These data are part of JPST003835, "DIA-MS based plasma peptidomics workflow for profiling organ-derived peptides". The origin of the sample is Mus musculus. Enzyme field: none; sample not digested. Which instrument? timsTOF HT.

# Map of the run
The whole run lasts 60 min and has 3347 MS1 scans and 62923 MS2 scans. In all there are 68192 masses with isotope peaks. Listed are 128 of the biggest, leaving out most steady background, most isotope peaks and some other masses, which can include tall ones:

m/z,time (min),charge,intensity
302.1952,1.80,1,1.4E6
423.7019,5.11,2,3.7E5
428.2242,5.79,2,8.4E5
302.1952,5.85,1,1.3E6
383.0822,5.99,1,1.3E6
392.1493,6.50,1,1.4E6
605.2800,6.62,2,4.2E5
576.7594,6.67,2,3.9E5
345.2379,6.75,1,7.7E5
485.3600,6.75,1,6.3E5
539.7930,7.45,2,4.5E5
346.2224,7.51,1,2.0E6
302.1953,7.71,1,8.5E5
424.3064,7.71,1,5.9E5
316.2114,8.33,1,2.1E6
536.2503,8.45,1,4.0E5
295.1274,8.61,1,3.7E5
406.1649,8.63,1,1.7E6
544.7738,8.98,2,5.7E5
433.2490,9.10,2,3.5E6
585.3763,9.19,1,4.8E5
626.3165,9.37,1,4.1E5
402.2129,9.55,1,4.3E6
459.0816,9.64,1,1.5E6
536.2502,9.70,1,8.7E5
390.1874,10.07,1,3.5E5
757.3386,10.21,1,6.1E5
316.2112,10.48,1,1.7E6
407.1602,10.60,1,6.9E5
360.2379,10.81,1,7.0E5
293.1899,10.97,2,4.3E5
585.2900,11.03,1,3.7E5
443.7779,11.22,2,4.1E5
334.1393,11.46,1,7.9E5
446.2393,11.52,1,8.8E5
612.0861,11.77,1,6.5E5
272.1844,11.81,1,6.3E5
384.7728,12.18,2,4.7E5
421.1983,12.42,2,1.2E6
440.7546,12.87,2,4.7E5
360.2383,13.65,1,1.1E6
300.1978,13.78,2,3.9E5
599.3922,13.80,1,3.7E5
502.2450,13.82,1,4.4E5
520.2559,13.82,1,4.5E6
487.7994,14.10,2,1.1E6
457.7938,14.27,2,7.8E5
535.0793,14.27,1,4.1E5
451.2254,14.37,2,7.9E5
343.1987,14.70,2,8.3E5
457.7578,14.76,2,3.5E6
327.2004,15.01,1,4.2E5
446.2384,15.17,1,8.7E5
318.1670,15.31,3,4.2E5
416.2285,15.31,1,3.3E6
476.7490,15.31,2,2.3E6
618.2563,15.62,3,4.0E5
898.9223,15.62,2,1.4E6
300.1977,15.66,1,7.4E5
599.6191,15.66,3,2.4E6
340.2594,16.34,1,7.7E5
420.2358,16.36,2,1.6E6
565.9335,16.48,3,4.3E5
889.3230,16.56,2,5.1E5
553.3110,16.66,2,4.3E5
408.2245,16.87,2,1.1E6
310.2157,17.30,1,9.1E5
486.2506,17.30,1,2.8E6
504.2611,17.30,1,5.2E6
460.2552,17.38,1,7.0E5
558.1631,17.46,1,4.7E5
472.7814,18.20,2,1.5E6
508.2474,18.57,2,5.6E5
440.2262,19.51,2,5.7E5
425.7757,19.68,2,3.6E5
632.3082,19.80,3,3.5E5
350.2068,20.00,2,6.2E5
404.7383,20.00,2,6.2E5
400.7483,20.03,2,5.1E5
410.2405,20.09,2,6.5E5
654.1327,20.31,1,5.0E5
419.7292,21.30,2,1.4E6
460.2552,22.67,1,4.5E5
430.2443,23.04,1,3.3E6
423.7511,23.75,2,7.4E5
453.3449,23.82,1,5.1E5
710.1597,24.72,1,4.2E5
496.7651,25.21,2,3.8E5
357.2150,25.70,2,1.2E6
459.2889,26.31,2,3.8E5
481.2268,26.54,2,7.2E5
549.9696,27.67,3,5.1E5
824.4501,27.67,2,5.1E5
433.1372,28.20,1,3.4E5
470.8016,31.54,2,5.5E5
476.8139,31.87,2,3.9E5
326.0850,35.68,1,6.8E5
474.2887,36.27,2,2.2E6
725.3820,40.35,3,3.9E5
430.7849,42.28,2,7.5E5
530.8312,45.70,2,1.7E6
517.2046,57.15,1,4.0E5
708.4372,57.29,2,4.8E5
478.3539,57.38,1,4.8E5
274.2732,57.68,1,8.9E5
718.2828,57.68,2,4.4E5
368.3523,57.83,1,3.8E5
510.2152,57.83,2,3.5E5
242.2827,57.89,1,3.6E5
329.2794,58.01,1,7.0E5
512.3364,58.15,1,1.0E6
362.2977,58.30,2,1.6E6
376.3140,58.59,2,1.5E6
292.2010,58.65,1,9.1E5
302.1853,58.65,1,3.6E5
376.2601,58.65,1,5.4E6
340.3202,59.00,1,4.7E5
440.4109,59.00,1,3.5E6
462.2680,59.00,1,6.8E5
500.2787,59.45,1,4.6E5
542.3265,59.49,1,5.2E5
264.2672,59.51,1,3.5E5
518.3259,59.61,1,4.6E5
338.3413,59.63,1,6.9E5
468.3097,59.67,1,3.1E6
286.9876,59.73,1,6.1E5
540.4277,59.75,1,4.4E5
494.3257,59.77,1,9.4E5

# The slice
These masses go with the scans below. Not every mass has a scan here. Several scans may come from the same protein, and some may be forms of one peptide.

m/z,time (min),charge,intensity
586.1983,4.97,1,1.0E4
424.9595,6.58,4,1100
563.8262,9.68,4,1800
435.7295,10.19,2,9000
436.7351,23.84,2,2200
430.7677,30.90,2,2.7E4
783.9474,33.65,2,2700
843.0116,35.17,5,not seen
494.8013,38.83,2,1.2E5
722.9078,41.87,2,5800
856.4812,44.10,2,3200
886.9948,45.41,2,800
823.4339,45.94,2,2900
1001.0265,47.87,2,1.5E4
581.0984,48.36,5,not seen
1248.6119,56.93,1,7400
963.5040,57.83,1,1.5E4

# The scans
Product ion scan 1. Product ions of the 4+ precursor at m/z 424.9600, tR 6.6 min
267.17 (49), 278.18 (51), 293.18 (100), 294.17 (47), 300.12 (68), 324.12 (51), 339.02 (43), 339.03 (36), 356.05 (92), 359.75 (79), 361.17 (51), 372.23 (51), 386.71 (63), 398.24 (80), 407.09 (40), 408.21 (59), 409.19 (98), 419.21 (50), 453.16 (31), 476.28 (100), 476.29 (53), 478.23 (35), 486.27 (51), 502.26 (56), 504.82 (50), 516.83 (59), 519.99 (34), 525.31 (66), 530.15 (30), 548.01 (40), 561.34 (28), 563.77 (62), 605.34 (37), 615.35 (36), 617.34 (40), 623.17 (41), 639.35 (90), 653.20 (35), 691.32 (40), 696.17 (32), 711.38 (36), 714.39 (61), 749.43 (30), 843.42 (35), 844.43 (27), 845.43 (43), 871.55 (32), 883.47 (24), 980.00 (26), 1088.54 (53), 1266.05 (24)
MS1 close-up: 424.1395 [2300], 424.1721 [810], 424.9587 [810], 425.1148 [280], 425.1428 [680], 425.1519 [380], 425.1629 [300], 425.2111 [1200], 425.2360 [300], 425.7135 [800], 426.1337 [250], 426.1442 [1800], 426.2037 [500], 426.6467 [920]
Peptide call: RHNYEGPETHTSLR
Conf.: 90%
Protein: H-2 class II histocompatibility antigen, A beta chain (H2-Ab1, P14483)
What each peak is: 294.17 b2 | 408.21 b3 | 476.29 y4 | 563.77 y10^2+ | 714.39 y6 | 843.42 y7

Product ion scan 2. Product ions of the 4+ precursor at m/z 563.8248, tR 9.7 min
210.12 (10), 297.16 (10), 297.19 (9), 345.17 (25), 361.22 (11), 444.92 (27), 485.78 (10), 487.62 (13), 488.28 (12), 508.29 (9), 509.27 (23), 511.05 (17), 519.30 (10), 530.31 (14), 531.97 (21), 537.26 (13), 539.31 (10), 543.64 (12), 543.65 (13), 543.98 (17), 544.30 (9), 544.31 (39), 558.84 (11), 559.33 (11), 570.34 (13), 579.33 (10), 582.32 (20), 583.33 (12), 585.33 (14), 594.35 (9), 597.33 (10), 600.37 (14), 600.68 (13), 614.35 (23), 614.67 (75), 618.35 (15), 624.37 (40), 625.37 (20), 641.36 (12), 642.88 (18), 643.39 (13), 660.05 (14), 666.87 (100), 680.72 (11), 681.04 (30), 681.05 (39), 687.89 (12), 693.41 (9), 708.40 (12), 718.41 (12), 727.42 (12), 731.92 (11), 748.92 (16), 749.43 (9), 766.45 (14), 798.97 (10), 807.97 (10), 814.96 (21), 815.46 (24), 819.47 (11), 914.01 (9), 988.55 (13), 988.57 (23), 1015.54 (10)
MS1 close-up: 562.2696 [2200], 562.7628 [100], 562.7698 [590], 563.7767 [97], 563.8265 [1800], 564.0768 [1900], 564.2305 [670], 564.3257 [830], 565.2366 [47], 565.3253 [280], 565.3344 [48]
Peptide call: VLAKPDPAKPAQARPAPAKPASA
Conf.: 99%
Protein: Collagen alpha-3(VI) chain (Col6a3, E9PWQ3)
What each peak is: 345.17 y4 | 361.22 b7^2+ | 444.92 y14^3+ | 487.62 y15^3+ | 509.27 int PDPAK | 543.64 y17^3+ | 543.98 y17^3+ iso1 | 544.31 y6 | 559.33 precursor-18^4+ | 570.34 b17^3+ | 614.35 y19^3+ | 618.35 y13^2+ | 624.37 b6 | 641.36 y7 | 666.87 y14^2+ | 680.72 y21^3+ | 718.41 y22^3+ | 766.45 y16^2+ | 814.96 y17^2+ | 815.46 y17^2+ iso1

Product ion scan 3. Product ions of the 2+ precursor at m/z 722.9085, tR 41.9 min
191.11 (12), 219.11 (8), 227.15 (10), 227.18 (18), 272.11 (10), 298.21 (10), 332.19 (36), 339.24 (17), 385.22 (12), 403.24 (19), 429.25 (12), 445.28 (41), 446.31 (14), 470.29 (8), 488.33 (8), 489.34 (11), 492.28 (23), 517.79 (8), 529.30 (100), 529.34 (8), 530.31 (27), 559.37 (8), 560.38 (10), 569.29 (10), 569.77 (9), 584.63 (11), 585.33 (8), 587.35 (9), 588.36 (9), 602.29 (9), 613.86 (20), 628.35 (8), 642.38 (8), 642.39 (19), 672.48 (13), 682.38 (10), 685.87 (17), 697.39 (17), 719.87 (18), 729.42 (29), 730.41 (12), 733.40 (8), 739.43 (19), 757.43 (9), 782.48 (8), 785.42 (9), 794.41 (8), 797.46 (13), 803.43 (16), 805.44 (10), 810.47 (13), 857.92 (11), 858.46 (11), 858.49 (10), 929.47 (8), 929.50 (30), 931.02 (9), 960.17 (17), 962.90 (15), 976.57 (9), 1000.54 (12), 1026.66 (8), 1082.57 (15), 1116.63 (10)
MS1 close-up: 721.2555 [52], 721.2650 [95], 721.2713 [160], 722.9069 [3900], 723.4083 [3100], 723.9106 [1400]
Peptide call: AFILAAESLPKIGD
Conf.: 99%
Protein: Collagen alpha-3(VI) chain (Col6a3, E9PWQ3)
What each peak is: 191.11 a2 | 219.11 b2 | 298.21 int ILA | 332.19 b3 | 339.24 int LPK | 445.28 b4 | 529.30 y5 | 587.35 b6 | 613.86 y12^2+ | 642.38 y6 | 729.42 y7 | 785.42 b8-18 | 803.43 b8 | 858.46 y8 | 929.50 y9 | 1000.54 y10

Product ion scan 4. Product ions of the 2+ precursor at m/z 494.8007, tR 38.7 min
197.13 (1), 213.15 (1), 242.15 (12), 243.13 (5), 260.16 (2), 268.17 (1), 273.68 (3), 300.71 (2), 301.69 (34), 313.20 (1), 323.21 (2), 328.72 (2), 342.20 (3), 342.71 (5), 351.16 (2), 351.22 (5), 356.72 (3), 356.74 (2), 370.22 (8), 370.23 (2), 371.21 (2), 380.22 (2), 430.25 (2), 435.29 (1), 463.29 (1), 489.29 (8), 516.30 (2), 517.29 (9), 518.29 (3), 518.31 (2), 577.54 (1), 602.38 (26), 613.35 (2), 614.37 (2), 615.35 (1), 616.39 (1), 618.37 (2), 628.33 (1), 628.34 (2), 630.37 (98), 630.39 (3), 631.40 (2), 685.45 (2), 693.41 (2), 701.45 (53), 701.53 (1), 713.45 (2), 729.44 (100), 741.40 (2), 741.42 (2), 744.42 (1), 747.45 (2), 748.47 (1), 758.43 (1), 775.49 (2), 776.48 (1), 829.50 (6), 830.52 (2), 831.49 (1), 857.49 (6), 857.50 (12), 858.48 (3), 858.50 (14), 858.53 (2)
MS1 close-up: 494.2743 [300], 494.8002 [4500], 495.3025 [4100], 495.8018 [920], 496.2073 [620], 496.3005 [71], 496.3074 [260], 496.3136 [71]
Peptide call: GGVRFLVQL
Conf.: 99%
Protein: Malonyl-CoA decarboxylase, mitochondrial (Mlycd, Q99J39)
What each peak is: 260.16 y2 | 313.20 int GVR | 342.20 y3-17 | 356.72 b7-17^2+ | 370.22 b4 | 489.29 a5 | 517.29 b5 | 602.38 a6 | 613.35 b6-17 | 630.37 b6 | 701.45 a7 | 729.44 b7 | 775.49 y6 | 829.50 a8 | 857.50 b8

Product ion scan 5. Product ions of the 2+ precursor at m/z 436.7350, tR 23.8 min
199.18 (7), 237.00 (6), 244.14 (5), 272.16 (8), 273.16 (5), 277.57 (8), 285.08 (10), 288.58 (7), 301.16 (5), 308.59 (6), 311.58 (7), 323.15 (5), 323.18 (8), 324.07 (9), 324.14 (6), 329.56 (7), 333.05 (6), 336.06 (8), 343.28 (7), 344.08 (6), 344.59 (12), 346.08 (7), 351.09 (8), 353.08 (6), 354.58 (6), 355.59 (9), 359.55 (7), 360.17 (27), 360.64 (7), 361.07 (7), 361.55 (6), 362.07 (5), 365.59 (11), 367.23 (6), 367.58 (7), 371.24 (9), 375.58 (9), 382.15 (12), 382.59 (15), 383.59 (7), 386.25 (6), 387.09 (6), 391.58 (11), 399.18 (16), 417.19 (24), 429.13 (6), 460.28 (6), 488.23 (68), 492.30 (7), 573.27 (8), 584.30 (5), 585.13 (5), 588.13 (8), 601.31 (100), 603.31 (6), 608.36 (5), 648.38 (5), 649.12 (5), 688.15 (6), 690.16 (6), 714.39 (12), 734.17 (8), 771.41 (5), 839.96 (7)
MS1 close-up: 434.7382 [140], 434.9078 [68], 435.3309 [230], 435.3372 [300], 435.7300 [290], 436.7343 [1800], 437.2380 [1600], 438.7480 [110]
Peptide call: TGLIAGHGF
Conf.: 70%
Competing matches: ASLLAGHGF (prob. 30%)
Different peptides fit this precursor.
Protein: F-box only protein 31 (Fbxo31, Q3TQF0), if the peptide is right
What each peak is for the first candidate: 272.16 b3 | 301.16 y6^2+ | 360.17 y3 | 367.23 b4-18 | 399.18 y4-18 | 417.19 y4 | 488.23 y5 | 601.31 y6 | 714.39 y7 | 771.41 y8

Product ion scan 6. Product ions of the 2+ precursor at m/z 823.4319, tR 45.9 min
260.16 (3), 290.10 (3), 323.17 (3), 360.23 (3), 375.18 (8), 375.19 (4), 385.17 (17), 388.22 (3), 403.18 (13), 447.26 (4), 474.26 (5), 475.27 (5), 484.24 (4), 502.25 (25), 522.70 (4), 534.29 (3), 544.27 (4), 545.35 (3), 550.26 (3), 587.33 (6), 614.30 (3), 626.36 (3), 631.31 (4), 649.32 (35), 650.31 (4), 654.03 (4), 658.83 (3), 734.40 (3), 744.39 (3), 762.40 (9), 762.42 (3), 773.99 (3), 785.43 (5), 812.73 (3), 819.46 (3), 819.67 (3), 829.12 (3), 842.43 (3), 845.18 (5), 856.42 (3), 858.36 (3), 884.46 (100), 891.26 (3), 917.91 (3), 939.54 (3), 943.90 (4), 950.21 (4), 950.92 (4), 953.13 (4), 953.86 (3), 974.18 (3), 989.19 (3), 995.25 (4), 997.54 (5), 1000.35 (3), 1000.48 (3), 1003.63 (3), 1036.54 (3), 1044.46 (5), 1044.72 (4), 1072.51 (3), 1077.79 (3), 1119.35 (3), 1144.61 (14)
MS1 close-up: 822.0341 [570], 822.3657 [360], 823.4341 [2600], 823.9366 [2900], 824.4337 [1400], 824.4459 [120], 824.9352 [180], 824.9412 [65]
Peptide call: DSSLVFIPAEFRPAP
Conf.: 90%
Protein: Collagen alpha-3(VI) chain (Col6a3, E9PWQ3)
What each peak is: 290.10 b3 | 360.23 int LVF | 375.18 a4 | 385.17 b4-18 | 403.18 b4 | 447.26 int SLVF | 474.26 a5 | 484.24 b5-18 | 502.25 b5 | 587.33 y5 | 631.31 b6-18 | 649.32 b6 | 744.39 b7-18 | 762.40 b7 | 884.46 y8 | 997.54 y9 | 1144.61 y10

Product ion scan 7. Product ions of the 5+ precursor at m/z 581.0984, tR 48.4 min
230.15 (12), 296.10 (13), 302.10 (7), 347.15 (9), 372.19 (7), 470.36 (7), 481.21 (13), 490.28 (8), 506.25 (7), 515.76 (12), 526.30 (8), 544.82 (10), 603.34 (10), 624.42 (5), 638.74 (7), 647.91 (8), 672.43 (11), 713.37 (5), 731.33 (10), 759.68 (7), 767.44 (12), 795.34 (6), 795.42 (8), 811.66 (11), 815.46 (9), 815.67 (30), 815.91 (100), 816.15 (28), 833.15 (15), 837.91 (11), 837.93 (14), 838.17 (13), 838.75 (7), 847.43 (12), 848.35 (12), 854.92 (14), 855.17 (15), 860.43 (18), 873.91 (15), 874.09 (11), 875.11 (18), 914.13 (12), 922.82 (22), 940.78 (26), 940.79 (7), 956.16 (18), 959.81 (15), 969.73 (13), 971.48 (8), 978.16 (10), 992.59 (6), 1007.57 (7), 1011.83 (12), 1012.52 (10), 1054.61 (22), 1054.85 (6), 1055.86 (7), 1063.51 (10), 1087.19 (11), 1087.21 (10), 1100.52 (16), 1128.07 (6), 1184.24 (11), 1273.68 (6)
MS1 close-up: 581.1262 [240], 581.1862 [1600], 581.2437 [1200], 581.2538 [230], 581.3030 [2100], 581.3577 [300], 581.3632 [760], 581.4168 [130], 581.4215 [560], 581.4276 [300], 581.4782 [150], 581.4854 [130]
Peptide call: unidentified

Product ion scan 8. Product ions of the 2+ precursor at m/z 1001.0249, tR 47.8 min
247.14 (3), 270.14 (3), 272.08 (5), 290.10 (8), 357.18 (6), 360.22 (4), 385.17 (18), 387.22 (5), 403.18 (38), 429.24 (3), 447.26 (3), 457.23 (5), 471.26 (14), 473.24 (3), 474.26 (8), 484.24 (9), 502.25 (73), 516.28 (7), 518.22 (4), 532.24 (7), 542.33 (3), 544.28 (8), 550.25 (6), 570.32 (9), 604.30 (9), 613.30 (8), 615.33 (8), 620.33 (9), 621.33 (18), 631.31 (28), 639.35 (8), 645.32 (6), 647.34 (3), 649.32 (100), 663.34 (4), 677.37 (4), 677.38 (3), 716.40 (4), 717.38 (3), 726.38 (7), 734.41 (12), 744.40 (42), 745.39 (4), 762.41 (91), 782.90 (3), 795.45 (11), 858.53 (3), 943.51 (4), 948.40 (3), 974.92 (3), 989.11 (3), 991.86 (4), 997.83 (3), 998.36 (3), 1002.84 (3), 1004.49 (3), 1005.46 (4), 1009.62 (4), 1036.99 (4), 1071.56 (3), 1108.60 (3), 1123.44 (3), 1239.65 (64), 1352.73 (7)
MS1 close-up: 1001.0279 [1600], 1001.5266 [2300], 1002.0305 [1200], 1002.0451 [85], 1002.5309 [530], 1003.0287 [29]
Relative to scan 6, this peptide measures about 355.19 Da heavier. Shared peaks include that scan's b3, b4, b5, b6 and b7. Moved by the same mass: that scan's y8 to 1239.65 (y11 here), y9 to 1352.73 (y12 here).
Peptide call: DSSLVFIPAEFRPAPLQN
Conf.: 99%
Protein: Collagen alpha-3(VI) chain (Col6a3, E9PWQ3)
What each peak is: 272.08 b3-18 | 290.10 b3 | 357.18 y3-17 | 385.17 b4-18 | 387.22 int SSLV | 403.18 b4 | 447.26 int SLVF | 471.26 y4 | 474.26 a5 | 484.24 b5-18 | 502.25 b5 | 620.33 y11^2+ | 621.33 a6 | 631.31 b6-18 | 639.35 y6 | 649.32 b6 | 734.41 a7 | 744.40 b7-18 | 762.41 b7 | 795.45 y7 | 943.51 y17^2+ | 1071.56 y9 | 1239.65 y11 | 1352.73 y12

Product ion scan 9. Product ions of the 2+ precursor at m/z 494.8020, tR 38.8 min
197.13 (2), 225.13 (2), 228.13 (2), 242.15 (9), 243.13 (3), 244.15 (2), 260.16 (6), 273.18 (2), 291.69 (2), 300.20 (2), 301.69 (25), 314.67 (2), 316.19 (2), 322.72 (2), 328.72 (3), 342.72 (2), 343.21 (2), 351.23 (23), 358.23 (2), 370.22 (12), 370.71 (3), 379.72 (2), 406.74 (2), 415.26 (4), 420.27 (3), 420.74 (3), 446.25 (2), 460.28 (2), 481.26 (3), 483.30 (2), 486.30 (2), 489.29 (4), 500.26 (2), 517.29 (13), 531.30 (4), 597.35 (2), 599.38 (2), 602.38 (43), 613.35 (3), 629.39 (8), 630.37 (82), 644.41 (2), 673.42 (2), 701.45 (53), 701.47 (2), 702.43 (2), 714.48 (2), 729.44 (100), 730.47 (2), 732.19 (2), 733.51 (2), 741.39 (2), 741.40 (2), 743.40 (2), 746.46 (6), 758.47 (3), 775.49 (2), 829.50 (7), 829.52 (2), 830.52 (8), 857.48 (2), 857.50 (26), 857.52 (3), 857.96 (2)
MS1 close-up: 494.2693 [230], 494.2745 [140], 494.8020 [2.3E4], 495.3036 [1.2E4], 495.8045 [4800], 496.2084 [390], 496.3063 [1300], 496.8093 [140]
The same precursor as scan 4 and at about the same time. Recurring here: scan 4's b4, b5, b6, b7, b8, y2 and y6.
Peptide call: GGVRFLVQL
Conf.: 99%
Protein: Malonyl-CoA decarboxylase, mitochondrial (Mlycd, Q99J39)
What each peak is: 243.13 y2-17 | 260.16 y2 | 370.22 b4 | 420.74 b8-17^2+ | 489.29 a5 | 500.26 b5-17 | 517.29 b5 | 602.38 a6 | 613.35 b6-17 | 630.37 b6 | 701.45 a7 | 729.44 b7 | 758.47 y6-17 | 775.49 y6 | 829.50 a8 | 857.50 b8 | 857.52 y7-17

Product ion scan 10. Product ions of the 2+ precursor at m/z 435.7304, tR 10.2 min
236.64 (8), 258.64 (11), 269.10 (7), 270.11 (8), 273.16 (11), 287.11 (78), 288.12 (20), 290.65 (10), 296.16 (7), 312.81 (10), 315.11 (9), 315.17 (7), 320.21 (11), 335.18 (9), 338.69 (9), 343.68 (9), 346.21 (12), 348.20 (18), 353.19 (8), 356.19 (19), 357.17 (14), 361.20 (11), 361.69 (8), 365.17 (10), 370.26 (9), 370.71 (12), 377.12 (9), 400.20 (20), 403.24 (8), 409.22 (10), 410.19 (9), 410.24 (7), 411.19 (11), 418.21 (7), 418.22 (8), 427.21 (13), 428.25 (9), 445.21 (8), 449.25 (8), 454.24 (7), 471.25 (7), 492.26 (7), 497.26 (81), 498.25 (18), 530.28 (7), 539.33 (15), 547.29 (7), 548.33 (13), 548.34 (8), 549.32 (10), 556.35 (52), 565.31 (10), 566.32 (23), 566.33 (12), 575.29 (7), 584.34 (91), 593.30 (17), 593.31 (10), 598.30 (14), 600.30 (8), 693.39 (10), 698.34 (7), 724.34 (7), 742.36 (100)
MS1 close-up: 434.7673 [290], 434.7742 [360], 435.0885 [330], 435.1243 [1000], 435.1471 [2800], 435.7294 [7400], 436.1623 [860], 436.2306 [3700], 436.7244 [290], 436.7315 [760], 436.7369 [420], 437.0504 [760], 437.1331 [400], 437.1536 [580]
Peptide call: KGSTPLHM
Conf.: 99%
Protein: Receptor-interacting serine/threonine-protein kinase 4 (Ripk4, Q9ERK0)
What each peak is: 273.16 b3 | 287.11 y2 | 290.65 y5-18^2+ | 348.20 int PLH | 356.19 b4-18 | 357.17 b4-17 | 361.20 b7^2+ | 400.20 y3 | 427.21 precursor-17^2+ | 449.25 int TPLH | 454.24 b5-17 | 471.25 b5 | 497.26 y4 | 556.35 a6 | 566.33 b6-18 | 584.34 b6 | 598.30 y5 | 724.34 y7-18 | 742.36 y7

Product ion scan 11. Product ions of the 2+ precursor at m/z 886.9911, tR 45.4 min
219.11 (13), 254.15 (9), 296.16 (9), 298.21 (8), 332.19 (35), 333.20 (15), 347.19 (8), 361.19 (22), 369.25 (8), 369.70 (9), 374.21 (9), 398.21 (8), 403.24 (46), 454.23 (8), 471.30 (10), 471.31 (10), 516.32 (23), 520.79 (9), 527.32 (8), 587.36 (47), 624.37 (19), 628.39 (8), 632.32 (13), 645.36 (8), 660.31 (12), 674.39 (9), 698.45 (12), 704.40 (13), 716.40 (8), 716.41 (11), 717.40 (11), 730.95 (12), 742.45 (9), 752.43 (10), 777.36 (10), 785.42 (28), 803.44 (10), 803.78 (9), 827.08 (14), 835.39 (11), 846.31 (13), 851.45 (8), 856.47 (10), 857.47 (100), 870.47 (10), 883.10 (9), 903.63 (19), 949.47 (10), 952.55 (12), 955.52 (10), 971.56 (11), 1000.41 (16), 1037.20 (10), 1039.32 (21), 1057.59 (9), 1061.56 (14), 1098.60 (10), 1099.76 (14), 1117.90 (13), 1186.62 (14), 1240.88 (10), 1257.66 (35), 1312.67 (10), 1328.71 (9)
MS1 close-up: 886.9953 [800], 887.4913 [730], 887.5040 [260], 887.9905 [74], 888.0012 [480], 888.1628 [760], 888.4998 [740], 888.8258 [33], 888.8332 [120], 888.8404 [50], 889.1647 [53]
Compared with scan 3, the neutral mass is about 328.17 Da heavier. Recurring here: scan 3's b2, b3, b6 and b8. Moved by the same mass: scan 3's y5 to 857.47 (y8 here), y7 to 1057.59 (y10 here), y8 to 1186.62 (y11 here), y9 to 1257.66 (y12 here), y10 to 1328.71 (y13 here).
Peptide call: AFILAAESLPKIGDLQS
Conf.: 99%
Protein: Collagen alpha-3(VI) chain (Col6a3, E9PWQ3)
What each peak is: 219.11 b2 | 298.21 int ILA | 332.19 b3 | 347.19 y3 | 516.32 b5 | 520.79 y10-17^2+ | 587.36 b6 | 624.37 int PKIGDL | 632.32 y6 | 716.40 b7 | 785.42 b8-18 | 803.44 b8 | 857.47 y8 | 952.55 y9-18 | 1057.59 y10 | 1186.62 y11 | 1257.66 y12 | 1328.71 y13

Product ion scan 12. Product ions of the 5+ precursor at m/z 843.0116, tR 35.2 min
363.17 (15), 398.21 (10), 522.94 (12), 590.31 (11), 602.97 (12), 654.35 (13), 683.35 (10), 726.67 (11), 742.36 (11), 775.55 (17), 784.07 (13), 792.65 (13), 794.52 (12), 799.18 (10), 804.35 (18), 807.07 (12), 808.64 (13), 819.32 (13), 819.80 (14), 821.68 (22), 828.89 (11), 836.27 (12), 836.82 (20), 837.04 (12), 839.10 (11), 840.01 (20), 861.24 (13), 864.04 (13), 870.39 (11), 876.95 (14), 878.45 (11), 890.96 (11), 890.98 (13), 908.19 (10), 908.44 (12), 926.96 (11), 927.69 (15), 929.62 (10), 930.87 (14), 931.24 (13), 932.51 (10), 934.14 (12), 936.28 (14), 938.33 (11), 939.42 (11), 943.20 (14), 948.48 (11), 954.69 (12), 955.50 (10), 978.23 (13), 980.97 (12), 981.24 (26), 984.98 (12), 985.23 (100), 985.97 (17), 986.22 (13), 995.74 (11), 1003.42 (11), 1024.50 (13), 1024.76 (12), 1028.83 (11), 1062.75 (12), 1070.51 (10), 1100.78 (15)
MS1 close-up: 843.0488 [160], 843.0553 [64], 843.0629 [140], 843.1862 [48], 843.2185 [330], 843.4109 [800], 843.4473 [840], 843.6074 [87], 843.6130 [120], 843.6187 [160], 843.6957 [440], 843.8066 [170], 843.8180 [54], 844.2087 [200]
Peptide call: no peptide assigned

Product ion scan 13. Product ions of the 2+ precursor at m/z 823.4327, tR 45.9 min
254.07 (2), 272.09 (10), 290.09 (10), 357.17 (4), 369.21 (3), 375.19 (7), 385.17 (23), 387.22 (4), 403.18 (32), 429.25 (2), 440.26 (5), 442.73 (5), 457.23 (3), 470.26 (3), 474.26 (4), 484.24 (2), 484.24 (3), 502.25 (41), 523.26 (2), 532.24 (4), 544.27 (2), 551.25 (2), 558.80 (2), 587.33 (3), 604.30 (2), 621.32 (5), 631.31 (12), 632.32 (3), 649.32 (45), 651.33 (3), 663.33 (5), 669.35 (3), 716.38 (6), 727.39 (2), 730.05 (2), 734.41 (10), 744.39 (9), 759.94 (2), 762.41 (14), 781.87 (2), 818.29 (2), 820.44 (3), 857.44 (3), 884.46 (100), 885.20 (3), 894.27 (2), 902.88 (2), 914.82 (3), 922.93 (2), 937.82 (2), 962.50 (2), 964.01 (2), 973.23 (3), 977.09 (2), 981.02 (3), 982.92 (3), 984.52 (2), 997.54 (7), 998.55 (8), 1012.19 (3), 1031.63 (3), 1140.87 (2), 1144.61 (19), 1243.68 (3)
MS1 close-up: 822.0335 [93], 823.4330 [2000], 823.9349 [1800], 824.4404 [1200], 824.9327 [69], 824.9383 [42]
The same precursor as scan 6 and at about the same time. Recurring here: that scan's b4, b5, b6, b7, y5, y8, y9 and y10.
Peptide call: DSSLVFIPAEFRPAP
Conf.: 99%
Protein: Collagen alpha-3(VI) chain (Col6a3, E9PWQ3)
What each peak is: 272.09 b3-18 | 290.09 b3 | 375.19 a4 | 385.17 b4-18 | 387.22 int SSLV | 403.18 b4 | 440.26 y4 | 442.73 y8^2+ | 474.26 a5 | 484.24 b5-18 | 502.25 b5 | 587.33 y5 | 621.32 a6 | 631.31 b6-18 | 649.32 b6 | 716.38 y6 | 734.41 a7 | 744.39 b7-18 | 762.41 b7 | 884.46 y8 | 997.54 y9 | 998.55 y9 iso1 | 1144.61 y10 | 1243.68 y11

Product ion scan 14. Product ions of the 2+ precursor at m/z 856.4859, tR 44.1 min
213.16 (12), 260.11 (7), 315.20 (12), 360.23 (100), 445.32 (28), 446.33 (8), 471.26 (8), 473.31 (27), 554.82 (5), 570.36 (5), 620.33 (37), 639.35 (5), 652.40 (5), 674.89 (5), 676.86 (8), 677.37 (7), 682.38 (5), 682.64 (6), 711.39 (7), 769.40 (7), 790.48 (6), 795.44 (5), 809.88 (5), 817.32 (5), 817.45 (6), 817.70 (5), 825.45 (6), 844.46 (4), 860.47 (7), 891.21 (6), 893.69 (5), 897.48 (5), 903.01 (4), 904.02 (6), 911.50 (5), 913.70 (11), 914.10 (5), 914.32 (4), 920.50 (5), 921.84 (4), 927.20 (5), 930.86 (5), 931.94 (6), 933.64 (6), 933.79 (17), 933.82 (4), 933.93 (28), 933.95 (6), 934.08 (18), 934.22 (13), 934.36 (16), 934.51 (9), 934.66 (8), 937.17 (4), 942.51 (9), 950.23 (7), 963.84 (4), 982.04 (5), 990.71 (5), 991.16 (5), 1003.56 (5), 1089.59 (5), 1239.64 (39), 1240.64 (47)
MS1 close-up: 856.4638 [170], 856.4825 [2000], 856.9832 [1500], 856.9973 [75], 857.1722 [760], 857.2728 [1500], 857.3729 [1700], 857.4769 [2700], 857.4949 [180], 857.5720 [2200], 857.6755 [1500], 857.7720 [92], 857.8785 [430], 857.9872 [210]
Compared with scan 8, this peptide measures about 289.08 Da lighter. The peaks in common include scan 8's y4, y6, y7, y11 and y11^2+.
Peptide call: LVFIPAEFRPAPLQN
Conf.: 99%
Protein: Collagen alpha-3(VI) chain (Col6a3, E9PWQ3)
What each peak is: 213.16 b2 | 360.23 b3 | 445.32 a4 | 471.26 y4 | 473.31 b4 | 570.36 b5 | 620.33 y11^2+ | 639.35 y6 | 676.86 y12^2+ | 795.44 y7 | 942.51 y8 | 1239.64 y11 | 1240.64 y11 iso1

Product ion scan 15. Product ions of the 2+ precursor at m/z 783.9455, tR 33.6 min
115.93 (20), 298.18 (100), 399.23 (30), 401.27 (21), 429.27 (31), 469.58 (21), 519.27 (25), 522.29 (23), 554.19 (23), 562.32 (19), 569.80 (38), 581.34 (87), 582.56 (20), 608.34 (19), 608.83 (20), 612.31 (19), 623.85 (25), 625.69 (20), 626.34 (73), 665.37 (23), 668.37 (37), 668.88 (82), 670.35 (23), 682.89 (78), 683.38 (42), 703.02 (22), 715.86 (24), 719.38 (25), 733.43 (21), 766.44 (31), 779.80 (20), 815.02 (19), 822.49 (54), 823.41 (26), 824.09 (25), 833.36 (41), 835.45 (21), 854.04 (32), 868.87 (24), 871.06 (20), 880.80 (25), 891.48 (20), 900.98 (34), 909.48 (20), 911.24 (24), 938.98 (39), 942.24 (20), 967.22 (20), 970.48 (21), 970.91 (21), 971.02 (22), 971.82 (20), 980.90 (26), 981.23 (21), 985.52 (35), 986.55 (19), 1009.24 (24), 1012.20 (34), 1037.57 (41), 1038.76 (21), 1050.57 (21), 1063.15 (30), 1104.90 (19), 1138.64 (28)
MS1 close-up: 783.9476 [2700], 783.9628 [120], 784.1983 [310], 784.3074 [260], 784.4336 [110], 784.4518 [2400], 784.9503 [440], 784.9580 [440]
Peptide call: ITTLTSQQIHQILA
Conf.: 90%
Protein: Collagen alpha-3(VI) chain (Col6a3, E9PWQ3)
What each peak is: 298.18 b3-18 | 401.27 a4 | 429.27 b4 | 581.34 y5 | 626.34 b11^2+ | 668.37 y12-17^2+ | 682.89 b12^2+ | 822.49 y7 | 986.55 b9 | 1037.57 y9 | 1138.64 y10

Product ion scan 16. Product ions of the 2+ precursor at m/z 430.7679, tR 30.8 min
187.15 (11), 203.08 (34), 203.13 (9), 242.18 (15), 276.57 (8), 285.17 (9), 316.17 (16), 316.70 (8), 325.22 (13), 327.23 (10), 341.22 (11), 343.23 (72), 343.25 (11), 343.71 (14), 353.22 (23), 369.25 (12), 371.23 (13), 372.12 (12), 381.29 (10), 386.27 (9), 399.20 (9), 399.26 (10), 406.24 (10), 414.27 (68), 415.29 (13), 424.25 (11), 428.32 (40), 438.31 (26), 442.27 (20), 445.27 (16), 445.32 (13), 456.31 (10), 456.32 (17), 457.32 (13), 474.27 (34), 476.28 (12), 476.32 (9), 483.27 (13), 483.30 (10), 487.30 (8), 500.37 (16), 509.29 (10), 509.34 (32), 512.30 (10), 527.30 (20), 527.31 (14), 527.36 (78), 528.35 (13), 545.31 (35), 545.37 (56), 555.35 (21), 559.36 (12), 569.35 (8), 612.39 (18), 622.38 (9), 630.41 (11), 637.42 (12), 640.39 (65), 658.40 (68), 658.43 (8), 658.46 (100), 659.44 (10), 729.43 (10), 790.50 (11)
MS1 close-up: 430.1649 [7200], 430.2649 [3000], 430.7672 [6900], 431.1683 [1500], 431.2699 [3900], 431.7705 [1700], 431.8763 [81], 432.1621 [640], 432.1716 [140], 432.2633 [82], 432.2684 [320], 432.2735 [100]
Peptide call: AMLKTLAL
Conf.: 99%
Protein: Secreted phosphoprotein 24 (Spp2, Q8K1I3)
What each peak is: 203.08 b2 | 316.17 b3 | 325.22 int LKT-18 | 343.23 int LKT | 399.26 y4-18 | 414.27 int KTLA | 456.32 int LKTL | 474.27 int MLKT | 527.30 b5-18 | 527.36 y5-18 | 545.31 b5 | 545.37 y5 | 630.41 a6 | 640.39 b6-18 | 658.40 b6 | 658.46 y6 | 729.43 b7

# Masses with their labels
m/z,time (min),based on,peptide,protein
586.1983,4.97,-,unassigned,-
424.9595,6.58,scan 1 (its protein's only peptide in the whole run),RHNYEGPETHTSLR,H2-Ab1 (rests on one peptide)
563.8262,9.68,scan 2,VLAKPDPAKPAQARPAPAKPASA,Col6a3
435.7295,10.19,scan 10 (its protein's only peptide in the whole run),KGSTPLHM,Ripk4 (rests on one peptide)
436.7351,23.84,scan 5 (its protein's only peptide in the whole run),TGLIAGHGF (uncertain),"Fbxo31, if the peptide is right (rests on one peptide)"
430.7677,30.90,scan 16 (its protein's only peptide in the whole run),AMLKTLAL,Spp2 (rests on one peptide)
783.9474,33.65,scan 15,ITTLTSQQIHQILA,Col6a3
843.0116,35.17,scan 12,unassigned,-
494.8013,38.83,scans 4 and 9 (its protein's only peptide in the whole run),GGVRFLVQL,Mlycd (rests on one peptide)
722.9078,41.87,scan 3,AFILAAESLPKIGD,Col6a3
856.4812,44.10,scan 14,LVFIPAEFRPAPLQN,Col6a3
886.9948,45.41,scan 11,AFILAAESLPKIGDLQS,Col6a3
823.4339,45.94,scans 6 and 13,DSSLVFIPAEFRPAP,Col6a3
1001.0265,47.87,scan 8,DSSLVFIPAEFRPAPLQN,Col6a3
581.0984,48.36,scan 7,unassigned,-
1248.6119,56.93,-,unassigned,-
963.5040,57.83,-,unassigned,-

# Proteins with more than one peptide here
- Scans 2, 3, 6, 8, 11, 13, 14 and 15: 7 peptides of Collagen alpha-3(VI) chain (Col6a3, E9PWQ3). These scans cover residues 597-614, 990-1006, 1405-1418 and 2901-2923 of its 3284 residues.